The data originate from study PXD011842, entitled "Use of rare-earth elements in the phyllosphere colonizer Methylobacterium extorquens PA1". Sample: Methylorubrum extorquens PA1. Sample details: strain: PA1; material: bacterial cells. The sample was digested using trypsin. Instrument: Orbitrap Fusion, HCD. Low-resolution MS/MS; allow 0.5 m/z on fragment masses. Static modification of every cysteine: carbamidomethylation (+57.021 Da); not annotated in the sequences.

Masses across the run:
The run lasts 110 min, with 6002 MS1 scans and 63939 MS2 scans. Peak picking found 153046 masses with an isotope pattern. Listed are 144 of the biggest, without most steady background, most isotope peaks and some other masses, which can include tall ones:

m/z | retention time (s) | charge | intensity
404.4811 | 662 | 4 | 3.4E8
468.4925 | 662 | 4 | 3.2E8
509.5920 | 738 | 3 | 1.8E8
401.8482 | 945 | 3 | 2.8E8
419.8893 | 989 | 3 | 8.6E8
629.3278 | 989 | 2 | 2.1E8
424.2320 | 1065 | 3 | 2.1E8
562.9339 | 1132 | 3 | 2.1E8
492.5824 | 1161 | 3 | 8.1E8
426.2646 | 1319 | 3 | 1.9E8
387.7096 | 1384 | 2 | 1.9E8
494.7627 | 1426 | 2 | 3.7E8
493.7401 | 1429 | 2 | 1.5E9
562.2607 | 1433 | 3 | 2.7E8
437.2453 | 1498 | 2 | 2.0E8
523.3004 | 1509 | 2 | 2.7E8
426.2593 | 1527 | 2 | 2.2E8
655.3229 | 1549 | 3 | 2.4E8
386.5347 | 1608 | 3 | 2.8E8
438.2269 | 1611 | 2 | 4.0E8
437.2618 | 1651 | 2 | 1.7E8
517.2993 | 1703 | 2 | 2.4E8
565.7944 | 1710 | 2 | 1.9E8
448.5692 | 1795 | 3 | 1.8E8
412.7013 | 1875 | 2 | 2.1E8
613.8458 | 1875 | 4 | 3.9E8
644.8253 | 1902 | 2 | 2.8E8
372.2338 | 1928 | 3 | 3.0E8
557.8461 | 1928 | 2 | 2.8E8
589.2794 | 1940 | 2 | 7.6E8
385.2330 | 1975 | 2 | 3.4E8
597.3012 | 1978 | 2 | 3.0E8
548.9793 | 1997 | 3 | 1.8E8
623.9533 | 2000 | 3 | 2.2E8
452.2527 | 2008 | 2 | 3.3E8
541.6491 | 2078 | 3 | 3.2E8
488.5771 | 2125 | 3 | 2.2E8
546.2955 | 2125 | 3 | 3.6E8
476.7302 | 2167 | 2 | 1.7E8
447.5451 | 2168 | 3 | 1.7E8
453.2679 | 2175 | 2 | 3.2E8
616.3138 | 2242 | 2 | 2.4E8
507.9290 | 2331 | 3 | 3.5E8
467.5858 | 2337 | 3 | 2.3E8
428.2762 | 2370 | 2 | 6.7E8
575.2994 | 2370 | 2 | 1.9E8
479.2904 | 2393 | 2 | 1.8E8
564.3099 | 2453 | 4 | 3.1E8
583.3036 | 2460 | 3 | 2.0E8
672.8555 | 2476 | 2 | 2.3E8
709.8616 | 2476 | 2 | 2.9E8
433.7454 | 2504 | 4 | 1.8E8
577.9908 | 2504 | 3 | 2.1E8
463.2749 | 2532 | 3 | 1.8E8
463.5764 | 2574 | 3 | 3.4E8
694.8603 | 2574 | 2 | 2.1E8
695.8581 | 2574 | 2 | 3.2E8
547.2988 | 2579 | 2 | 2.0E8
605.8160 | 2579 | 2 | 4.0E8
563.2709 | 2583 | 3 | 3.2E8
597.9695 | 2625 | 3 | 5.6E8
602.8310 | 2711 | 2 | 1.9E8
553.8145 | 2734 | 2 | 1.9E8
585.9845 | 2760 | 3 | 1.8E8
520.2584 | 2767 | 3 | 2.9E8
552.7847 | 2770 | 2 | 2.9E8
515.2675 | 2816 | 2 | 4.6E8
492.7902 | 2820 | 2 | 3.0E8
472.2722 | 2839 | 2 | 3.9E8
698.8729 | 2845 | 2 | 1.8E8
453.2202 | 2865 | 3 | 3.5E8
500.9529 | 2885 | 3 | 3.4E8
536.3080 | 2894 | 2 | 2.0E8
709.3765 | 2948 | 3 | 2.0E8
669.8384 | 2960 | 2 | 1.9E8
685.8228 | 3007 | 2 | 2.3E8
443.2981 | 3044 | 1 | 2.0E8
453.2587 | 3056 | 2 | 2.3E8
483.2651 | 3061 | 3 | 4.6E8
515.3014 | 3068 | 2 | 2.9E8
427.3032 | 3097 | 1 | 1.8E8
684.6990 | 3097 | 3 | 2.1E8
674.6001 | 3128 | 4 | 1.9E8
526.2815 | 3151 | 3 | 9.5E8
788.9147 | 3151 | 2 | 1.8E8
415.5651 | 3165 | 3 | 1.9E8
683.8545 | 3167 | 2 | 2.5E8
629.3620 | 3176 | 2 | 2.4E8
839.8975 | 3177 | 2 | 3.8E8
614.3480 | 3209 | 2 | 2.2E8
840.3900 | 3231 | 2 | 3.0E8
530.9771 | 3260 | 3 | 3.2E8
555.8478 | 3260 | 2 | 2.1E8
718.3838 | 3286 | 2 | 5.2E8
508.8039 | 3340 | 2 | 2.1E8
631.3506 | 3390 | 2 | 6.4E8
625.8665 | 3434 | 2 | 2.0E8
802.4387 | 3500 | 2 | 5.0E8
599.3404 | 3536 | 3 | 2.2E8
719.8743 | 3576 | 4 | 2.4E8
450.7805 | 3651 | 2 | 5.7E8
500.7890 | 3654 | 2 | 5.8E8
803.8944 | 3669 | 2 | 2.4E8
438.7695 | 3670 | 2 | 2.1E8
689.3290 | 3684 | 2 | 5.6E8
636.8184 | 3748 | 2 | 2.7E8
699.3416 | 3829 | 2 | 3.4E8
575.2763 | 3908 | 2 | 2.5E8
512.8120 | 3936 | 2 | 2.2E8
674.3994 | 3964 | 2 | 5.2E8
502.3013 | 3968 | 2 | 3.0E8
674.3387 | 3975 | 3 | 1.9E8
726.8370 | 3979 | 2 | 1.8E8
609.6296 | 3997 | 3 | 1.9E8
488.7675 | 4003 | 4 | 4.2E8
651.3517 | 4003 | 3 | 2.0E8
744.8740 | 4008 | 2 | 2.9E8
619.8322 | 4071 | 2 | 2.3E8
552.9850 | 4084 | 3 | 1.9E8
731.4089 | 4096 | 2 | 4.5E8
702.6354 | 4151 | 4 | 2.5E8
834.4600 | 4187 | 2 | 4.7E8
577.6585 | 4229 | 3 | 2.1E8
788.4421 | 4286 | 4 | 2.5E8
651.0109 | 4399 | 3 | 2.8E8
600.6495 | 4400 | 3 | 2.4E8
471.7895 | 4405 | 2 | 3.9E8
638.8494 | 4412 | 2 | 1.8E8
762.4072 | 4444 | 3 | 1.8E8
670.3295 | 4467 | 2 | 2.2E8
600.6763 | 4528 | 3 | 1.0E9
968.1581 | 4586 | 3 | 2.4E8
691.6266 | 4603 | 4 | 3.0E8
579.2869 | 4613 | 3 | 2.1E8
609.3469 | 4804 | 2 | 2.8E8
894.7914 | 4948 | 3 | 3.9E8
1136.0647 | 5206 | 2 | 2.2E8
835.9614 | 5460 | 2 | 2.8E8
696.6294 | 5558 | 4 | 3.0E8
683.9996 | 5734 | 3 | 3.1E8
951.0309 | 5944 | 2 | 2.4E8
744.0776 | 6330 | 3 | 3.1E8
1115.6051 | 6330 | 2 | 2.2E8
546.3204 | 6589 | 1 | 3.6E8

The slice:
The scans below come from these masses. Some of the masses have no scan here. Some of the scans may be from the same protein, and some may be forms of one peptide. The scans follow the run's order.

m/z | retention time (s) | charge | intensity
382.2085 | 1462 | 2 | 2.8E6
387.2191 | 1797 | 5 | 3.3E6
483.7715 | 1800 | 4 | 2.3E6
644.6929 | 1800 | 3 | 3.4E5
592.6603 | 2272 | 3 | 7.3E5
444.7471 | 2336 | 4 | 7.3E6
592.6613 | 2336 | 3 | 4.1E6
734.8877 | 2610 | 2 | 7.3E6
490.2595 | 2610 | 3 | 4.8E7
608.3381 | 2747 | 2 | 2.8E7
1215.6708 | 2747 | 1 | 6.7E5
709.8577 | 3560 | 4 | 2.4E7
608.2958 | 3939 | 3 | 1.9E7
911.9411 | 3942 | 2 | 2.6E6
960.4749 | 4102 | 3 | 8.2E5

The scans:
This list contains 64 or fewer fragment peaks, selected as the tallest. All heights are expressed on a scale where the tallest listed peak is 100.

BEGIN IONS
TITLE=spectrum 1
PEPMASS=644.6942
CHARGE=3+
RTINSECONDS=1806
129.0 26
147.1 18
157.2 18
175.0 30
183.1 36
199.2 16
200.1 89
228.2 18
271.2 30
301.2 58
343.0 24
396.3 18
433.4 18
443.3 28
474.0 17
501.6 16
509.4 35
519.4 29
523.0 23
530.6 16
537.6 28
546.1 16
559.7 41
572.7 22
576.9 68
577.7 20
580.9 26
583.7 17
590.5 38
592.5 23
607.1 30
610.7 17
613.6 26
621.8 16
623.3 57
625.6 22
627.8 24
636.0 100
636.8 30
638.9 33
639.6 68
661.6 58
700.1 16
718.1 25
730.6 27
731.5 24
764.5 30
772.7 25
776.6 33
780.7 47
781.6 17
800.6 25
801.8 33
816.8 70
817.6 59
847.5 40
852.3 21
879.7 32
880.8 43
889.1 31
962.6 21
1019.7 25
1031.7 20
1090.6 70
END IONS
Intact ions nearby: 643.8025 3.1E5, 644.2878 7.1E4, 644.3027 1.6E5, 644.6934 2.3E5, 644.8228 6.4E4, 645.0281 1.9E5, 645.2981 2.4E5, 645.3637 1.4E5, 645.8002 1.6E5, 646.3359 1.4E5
Putative peptide: SGRPVIAVPPGHTGFAGRR
Estimated confidence: very likely
From: Universal stress protein (KEC54_19280, A0AAX3WAQ6, Methylorubrum extorquens)
Peak assignments:
175.0: y1
764.5: y7
576.9: y11++
816.8: y16++
301.2: b3
1031.7: b11
443.3: b14+++
801.8: b17++
879.7: b18++
157.2: y1-H2O
638.9: prec-H2O+++

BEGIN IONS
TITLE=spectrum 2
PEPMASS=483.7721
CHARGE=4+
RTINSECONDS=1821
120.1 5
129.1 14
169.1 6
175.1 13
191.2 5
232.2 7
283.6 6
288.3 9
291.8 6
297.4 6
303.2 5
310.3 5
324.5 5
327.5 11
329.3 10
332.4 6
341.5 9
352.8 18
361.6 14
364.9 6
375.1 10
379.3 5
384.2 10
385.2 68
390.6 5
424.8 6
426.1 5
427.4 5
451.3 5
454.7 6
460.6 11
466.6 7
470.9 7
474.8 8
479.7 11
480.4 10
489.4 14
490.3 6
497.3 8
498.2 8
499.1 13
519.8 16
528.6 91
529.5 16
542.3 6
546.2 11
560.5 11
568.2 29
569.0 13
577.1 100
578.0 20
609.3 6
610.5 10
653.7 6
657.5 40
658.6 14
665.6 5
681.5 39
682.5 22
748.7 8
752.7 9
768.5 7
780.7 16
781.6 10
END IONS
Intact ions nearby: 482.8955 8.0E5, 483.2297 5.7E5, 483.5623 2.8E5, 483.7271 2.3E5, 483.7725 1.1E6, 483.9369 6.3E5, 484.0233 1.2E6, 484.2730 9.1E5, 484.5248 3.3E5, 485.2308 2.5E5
Putative peptide: SGRPVIAVPPGHTGFAGRR
Estimated confidence: very likely
From: Universal stress protein (KEC54_19280, A0AAX3WAQ6, Methylorubrum extorquens)
Peak assignments:
175.1: y1
528.6: y10++
352.8: y10+++
577.1: y11++
385.2: y11+++
497.3: b5
610.5: b6
681.5: b7
341.5: b7++
780.7: b8
120.1: Imm-F
682.5: b7 13C
781.6: b8 13C

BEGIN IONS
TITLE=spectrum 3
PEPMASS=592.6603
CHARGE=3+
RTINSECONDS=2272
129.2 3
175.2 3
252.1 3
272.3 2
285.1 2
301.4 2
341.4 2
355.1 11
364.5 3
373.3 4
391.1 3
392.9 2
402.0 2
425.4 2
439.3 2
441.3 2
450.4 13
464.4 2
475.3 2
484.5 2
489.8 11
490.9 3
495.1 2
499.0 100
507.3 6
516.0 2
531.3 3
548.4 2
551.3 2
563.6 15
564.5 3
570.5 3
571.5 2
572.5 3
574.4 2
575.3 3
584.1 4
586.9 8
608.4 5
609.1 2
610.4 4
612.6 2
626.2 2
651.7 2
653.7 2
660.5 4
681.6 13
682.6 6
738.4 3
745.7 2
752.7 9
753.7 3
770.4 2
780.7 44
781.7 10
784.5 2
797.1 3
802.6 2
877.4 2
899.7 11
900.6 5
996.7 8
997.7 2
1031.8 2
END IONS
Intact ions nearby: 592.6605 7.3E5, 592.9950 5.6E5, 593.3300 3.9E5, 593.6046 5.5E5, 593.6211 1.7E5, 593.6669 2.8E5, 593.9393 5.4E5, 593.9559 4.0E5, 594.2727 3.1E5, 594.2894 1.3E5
Relative to scan 2, this peptide measures about 156.10 Da lighter. Shared peaks include scan 2's b7, b7++, b8 and y1. Moved by the same mass, divided by the ion's charge: scan 2's y11++ to 499.0 (y10++ here).
Putative peptide: SGRPVIAVPPGHTGFAGR
Estimated confidence: near certain
From: Universal stress protein (KEC54_19280, A0AAX3WAQ6, Methylorubrum extorquens)
Peak assignments:
175.2: y1
450.4: y4
507.3: y5
745.7: y7
802.6: y8
899.7: y9
996.7: y10
499.0: y10++
548.4: y11++
584.1: y12++
301.4: b3
681.6: b7
341.4: b7++
780.7: b8
439.3: b9++
1031.8: b11
489.8: y10-H2O++
682.6: b7 13C
781.7: b8 13C
900.6: y9 13C
997.7: y10 13C

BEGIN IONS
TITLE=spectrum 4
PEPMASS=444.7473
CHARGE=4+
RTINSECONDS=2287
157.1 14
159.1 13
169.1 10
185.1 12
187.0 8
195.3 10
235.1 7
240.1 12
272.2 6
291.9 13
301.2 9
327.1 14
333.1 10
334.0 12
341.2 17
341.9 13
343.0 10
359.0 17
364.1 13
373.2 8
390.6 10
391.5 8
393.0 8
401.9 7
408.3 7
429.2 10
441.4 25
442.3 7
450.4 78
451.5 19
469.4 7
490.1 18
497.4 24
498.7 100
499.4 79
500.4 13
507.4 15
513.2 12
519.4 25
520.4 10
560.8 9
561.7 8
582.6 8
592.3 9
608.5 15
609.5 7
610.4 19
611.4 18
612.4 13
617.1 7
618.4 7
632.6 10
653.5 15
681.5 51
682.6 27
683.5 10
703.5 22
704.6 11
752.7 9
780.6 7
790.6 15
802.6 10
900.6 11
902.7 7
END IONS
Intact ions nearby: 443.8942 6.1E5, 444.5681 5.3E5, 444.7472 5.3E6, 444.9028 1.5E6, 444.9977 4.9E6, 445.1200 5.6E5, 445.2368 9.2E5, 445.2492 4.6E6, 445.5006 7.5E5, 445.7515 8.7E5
The same neutral mass as scan 3, in a different charge state and at about the same time. The peaks in common include scan 3's b3, b7, b8, y5, y8 and y10++.
Putative peptide: SGRPVIAVPPGHTGFAGR
Estimated confidence: near certain
From: Universal stress protein (KEC54_19280, A0AAX3WAQ6, Methylorubrum extorquens)
Peak assignments:
507.4: y5
608.5: y6
802.6: y8
401.9: y8++
498.7: y10++
301.2: b3
497.4: b5
610.4: b6
681.5: b7
780.6: b8
469.4: a5
582.6: a6
653.5: a7
450.4: y4 or y9++
609.5: y6 13C
682.6: b7 13C

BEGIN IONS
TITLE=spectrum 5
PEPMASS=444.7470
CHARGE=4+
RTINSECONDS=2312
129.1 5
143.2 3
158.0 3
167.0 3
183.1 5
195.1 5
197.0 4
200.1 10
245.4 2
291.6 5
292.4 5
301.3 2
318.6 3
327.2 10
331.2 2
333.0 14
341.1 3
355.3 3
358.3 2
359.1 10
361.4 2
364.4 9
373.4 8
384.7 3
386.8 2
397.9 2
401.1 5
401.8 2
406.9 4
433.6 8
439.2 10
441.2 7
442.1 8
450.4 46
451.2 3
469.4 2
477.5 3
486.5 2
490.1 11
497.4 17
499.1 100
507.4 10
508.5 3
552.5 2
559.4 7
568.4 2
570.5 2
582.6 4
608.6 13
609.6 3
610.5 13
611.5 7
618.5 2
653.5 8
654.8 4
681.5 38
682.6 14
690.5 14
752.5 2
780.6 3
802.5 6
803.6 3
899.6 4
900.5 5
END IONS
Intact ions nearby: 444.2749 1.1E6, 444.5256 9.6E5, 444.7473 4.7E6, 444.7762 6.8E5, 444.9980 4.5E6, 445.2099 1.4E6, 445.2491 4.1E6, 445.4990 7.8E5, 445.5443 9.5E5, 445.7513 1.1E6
The same neutral mass as scan 3, at another charge. Shared peaks include scan 3's b3, b7, b8, b9++, y5, y8, y9 and y10++.
Putative peptide: SGRPVIAVPPGHTGFAGR
Estimated confidence: near certain
From: Universal stress protein (KEC54_19280, A0AAX3WAQ6, Methylorubrum extorquens)
Peak assignments:
507.4: y5
608.6: y6
373.4: y7++
802.5: y8
899.6: y9
499.1: y10++
301.3: b3
497.4: b5
610.5: b6
681.5: b7
780.6: b8
439.2: b9++
490.1: y10-H2O++
653.5: a7
450.4: y4 or y9++
508.5: y5 13C
609.6: y6 13C
682.6: b7 13C
803.6: y8 13C

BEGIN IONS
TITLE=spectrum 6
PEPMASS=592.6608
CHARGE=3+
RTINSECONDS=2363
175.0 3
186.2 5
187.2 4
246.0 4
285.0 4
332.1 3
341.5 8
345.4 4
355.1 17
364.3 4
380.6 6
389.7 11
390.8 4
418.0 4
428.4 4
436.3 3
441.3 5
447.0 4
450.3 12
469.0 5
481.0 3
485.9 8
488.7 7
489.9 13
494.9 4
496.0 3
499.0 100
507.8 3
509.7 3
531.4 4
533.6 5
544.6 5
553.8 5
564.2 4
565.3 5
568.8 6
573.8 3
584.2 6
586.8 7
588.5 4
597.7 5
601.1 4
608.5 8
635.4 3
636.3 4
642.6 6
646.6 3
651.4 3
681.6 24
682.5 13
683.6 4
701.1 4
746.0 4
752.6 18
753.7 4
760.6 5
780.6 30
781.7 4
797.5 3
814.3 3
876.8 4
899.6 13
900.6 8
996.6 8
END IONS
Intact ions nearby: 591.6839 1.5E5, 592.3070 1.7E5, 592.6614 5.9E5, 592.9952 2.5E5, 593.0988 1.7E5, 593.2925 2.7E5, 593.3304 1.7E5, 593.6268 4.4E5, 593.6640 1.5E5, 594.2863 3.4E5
Same neutral mass as scan 4, at another charge. Recurring here: that scan's b7, b8, y6 and y10++.
Putative peptide: SGRPVIAVPPGHTGFAGR
Estimated confidence: very likely
From: Universal stress protein (KEC54_19280, A0AAX3WAQ6, Methylorubrum extorquens)
Peak assignments:
608.5: y6
899.6: y9
996.6: y10
499.0: y10++
389.7: y12+++
681.6: b7
780.6: b8
635.4: b13++
489.9: y10-H2O++
752.6: a8
450.3: y4 or y9++
682.5: b7 13C
781.7: b8 13C
900.6: y9 13C

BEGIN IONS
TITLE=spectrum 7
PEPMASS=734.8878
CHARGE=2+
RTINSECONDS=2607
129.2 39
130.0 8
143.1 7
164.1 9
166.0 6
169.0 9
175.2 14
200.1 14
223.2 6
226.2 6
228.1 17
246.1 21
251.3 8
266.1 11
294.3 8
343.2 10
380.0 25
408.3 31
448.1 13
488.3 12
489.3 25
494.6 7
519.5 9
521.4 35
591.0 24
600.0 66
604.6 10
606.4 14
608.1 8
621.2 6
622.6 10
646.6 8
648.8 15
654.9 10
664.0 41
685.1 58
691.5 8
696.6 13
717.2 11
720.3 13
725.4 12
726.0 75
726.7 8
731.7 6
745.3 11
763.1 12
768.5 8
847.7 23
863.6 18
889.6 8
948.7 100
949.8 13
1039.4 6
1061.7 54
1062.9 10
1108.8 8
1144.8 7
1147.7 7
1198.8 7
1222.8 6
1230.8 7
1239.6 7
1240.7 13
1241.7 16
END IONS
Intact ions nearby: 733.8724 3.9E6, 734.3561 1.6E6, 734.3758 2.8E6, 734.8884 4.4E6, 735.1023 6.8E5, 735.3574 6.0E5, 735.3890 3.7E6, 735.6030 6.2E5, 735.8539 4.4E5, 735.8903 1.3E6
Putative peptide: AAGAHLTLQSASWR
Estimated confidence: near certain
From: Universal stress protein (KEC54_19280, A0AAX3WAQ6, Methylorubrum extorquens)
Peak assignments:
175.2: y1
519.5: y4
606.4: y5
847.7: y7
948.7: y8
1061.7: y9
1198.8: y10
600.0: y10++
664.0: y12++
143.1: b2
200.1: b3
408.3: b5
521.4: b6
622.6: b7
863.6: b9
1108.8: b12
343.2: y2-H2O
726.0: prec-H2O++
949.8: y8 13C
1062.9: y9 13C

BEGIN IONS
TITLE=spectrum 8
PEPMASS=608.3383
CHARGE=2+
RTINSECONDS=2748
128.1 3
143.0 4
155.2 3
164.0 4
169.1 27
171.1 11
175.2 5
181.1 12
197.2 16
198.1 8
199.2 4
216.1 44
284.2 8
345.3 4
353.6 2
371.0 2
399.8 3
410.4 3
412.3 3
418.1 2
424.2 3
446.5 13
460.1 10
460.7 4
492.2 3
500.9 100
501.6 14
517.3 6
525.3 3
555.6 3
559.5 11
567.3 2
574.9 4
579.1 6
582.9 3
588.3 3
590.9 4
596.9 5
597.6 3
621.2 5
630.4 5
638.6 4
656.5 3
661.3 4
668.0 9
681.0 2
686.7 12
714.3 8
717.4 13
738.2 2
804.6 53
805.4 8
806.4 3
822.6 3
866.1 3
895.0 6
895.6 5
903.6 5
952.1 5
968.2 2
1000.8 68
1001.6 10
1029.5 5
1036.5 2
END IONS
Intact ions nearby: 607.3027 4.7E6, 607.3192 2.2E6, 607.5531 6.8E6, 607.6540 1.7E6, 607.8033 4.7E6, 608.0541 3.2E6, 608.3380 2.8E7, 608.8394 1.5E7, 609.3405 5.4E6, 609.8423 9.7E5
Putative peptide: SQPVSSALTGIR
Estimated confidence: near certain
From: Universal stress protein (KEC54_19280, A0AAX3WAQ6, Methylorubrum extorquens)
Peak assignments:
175.2: y1
345.3: y3
446.5: y4
559.5: y5
717.4: y7
804.6: y8
903.6: y9
1000.8: y10
500.9: y10++
216.1: b2
412.3: b4
805.4: y8 13C

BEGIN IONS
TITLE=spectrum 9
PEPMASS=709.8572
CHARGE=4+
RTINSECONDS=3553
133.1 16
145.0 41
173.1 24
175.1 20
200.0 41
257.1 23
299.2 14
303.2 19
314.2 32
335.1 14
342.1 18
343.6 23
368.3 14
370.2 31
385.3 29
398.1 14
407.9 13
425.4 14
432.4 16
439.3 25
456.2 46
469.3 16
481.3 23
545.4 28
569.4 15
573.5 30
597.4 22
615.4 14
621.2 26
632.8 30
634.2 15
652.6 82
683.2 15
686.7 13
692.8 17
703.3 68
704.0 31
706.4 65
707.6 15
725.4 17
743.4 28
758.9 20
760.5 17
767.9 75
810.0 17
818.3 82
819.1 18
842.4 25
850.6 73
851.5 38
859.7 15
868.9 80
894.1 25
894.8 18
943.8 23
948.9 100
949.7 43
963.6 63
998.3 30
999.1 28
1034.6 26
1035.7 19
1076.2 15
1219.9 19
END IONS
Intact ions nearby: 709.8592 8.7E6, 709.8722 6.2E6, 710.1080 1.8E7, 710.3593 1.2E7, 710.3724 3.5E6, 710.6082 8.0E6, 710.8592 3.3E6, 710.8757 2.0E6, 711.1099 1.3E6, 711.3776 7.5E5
Putative peptide: TAGDAAQAGVVCTTETPSLHYPAIIHR
Estimated confidence: near certain
From: Universal stress protein (KEC54_19280, A0AAX3WAQ6, Methylorubrum extorquens)
Peak assignments:
175.1: y1
425.4: y3
706.4: y6
818.3: y14++
868.9: y15++
948.9: y16++
632.8: y16+++
998.3: y17++
1076.2: y19++
173.1: b2
615.4: b7
743.4: b9
842.4: b10
398.1: b5-H2O
469.3: b6-H2O
597.4: b7-H2O
725.4: b9-H2O
850.6: b18-H2O++
145.0: a2
652.6: b14++ or y11++
859.7: b18++ or y15-H2O++
707.6: y6 13C

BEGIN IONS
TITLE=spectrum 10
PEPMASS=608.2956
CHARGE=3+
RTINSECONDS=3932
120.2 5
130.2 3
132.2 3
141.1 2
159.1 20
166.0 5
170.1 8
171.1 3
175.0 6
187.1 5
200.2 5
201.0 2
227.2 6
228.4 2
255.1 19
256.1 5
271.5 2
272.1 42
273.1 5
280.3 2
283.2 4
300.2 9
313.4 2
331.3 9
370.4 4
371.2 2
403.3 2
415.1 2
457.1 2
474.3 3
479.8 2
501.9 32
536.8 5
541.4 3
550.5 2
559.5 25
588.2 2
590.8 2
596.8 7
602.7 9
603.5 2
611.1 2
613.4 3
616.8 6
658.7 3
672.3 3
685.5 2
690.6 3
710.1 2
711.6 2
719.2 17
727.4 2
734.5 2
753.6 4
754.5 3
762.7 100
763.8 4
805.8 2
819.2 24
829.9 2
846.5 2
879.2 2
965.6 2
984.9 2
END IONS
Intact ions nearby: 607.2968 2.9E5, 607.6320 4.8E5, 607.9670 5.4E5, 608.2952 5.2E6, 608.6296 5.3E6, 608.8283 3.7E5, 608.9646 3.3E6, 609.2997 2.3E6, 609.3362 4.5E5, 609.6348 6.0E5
Putative peptide: WISGFDDGTVADIDRR
Estimated confidence: near certain
From: Universal stress protein (KEC54_19280, A0AAX3WAQ6, Methylorubrum extorquens)
Peak assignments:
175.0: y1
331.3: y2
501.9: y9++
616.8: y11++
690.6: y12++
719.2: y13++
762.7: y14++
819.2: y15++
300.2: b2
541.4: y4-H2O
272.1: a2
559.5: y4 or y10++
602.7: prec-H2O+++
120.2: Imm-F

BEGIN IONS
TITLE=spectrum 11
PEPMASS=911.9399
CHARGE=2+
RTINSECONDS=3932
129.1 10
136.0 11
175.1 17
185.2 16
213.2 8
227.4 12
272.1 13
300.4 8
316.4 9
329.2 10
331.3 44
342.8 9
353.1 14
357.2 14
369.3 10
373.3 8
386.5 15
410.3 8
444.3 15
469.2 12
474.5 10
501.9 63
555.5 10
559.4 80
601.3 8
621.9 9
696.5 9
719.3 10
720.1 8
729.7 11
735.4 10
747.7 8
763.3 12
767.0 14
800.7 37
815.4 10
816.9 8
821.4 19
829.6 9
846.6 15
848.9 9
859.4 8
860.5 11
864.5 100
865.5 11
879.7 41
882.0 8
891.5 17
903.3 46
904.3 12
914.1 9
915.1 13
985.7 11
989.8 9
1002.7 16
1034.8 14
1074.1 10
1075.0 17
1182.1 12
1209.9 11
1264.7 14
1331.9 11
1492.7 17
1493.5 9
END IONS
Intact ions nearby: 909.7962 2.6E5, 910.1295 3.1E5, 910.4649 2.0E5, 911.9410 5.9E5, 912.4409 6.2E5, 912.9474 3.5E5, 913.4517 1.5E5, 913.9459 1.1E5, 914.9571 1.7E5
The same neutral mass as scan 10, at another charge and at about the same time. Shared peaks include scan 10's b2, y1, y2 and y9++.
Putative peptide: WISGFDDGTVADIDRR
Estimated confidence: very likely
From: Universal stress protein (KEC54_19280, A0AAX3WAQ6, Methylorubrum extorquens)
Peak assignments:
175.1: y1
331.3: y2
559.4: y4
1002.7: y9
501.9: y9++
300.4: b2
444.3: b4
821.4: b7
1264.7: b12
1492.7: b14
369.3: b3-H2O
860.5: b8-H2O
272.1: a2
903.3: prec-H2O++

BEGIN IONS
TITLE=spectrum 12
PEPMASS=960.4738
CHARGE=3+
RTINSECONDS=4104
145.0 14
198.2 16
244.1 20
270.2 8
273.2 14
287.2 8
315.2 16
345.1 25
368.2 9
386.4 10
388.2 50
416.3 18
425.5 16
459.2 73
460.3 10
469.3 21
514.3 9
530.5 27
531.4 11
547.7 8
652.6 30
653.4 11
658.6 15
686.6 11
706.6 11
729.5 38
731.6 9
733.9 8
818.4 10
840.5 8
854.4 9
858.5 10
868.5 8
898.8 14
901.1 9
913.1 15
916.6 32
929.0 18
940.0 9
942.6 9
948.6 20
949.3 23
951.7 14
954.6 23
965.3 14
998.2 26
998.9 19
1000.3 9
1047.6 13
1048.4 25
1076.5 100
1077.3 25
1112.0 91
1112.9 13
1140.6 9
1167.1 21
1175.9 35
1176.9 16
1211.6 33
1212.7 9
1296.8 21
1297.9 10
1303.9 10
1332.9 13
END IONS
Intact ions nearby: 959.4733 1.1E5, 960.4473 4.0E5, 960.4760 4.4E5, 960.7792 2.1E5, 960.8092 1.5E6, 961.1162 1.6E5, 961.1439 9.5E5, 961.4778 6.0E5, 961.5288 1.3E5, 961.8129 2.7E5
Relative to scan 9, the neutral mass is about 43.00 Da heavier. Recurring here: scan 9's y3, y6, y14++, y16++, y17++ and y19++. Moved by the same mass: scan 9's b7 to 658.6.
Putative peptide: [Carbamyl]-TAGDAAQAGVVCTTETPSLHYPAIIHR
Estimated confidence: very likely
From: Universal stress protein (KEC54_19280, A0AAX3WAQ6, Methylorubrum extorquens)
Peak assignments:
425.5: y3
706.6: y6
1303.9: y11
652.6: y11++
818.4: y14++
948.6: y16++
998.2: y17++
1047.6: y18++
1076.5: y19++
1112.0: y20++
1175.9: y21++
1211.6: y22++
1332.9: y25++
145.0: b1
273.2: b3
388.2: b4
459.2: b5
530.5: b6
658.6: b7
198.2: b2-H2O
729.5: b8 or b15-H2O++
868.5: y15++ or b10-NH3
460.3: b5 13C
531.4: b6 13C

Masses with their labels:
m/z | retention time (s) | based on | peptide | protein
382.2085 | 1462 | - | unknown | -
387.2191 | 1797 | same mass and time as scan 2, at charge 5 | SGRPVIAVPPGHTGFAGRR | Universal stress protein (A0AAX3WAQ6)
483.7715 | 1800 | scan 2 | SGRPVIAVPPGHTGFAGRR | Universal stress protein (A0AAX3WAQ6)
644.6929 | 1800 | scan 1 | SGRPVIAVPPGHTGFAGRR | Universal stress protein (A0AAX3WAQ6)
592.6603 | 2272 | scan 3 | SGRPVIAVPPGHTGFAGR | Universal stress protein (A0AAX3WAQ6)
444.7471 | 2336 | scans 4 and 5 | SGRPVIAVPPGHTGFAGR | Universal stress protein (A0AAX3WAQ6)
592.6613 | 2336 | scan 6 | SGRPVIAVPPGHTGFAGR | Universal stress protein (A0AAX3WAQ6)
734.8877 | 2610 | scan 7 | AAGAHLTLQSASWR | Universal stress protein (A0AAX3WAQ6)
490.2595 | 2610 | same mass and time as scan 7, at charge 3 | AAGAHLTLQSASWR | Universal stress protein (A0AAX3WAQ6)
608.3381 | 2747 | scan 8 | SQPVSSALTGIR | Universal stress protein (A0AAX3WAQ6)
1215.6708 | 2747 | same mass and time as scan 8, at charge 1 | SQPVSSALTGIR | Universal stress protein (A0AAX3WAQ6)
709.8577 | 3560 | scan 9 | TAGDAAQAGVVCTTETPSLHYPAIIHR | Universal stress protein (A0AAX3WAQ6)
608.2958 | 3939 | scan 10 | WISGFDDGTVADIDRR | Universal stress protein (A0AAX3WAQ6)
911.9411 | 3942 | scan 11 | WISGFDDGTVADIDRR | Universal stress protein (A0AAX3WAQ6)
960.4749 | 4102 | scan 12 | [Carbamyl]-TAGDAAQAGVVCTTETPSLHYPAIIHR | Universal stress protein (A0AAX3WAQ6)

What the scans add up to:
- Scans 1, 2, 3, 4, 5, 6, 7, 8, 9, 10, 11 and 12: 6 peptides of Universal stress protein (KEC54_19280, A0AAX3WAQ6, Methylorubrum extorquens). These scans cover residues 2-13, 41-54, 61-76, 88-114 and 148-166 of its 286 residues.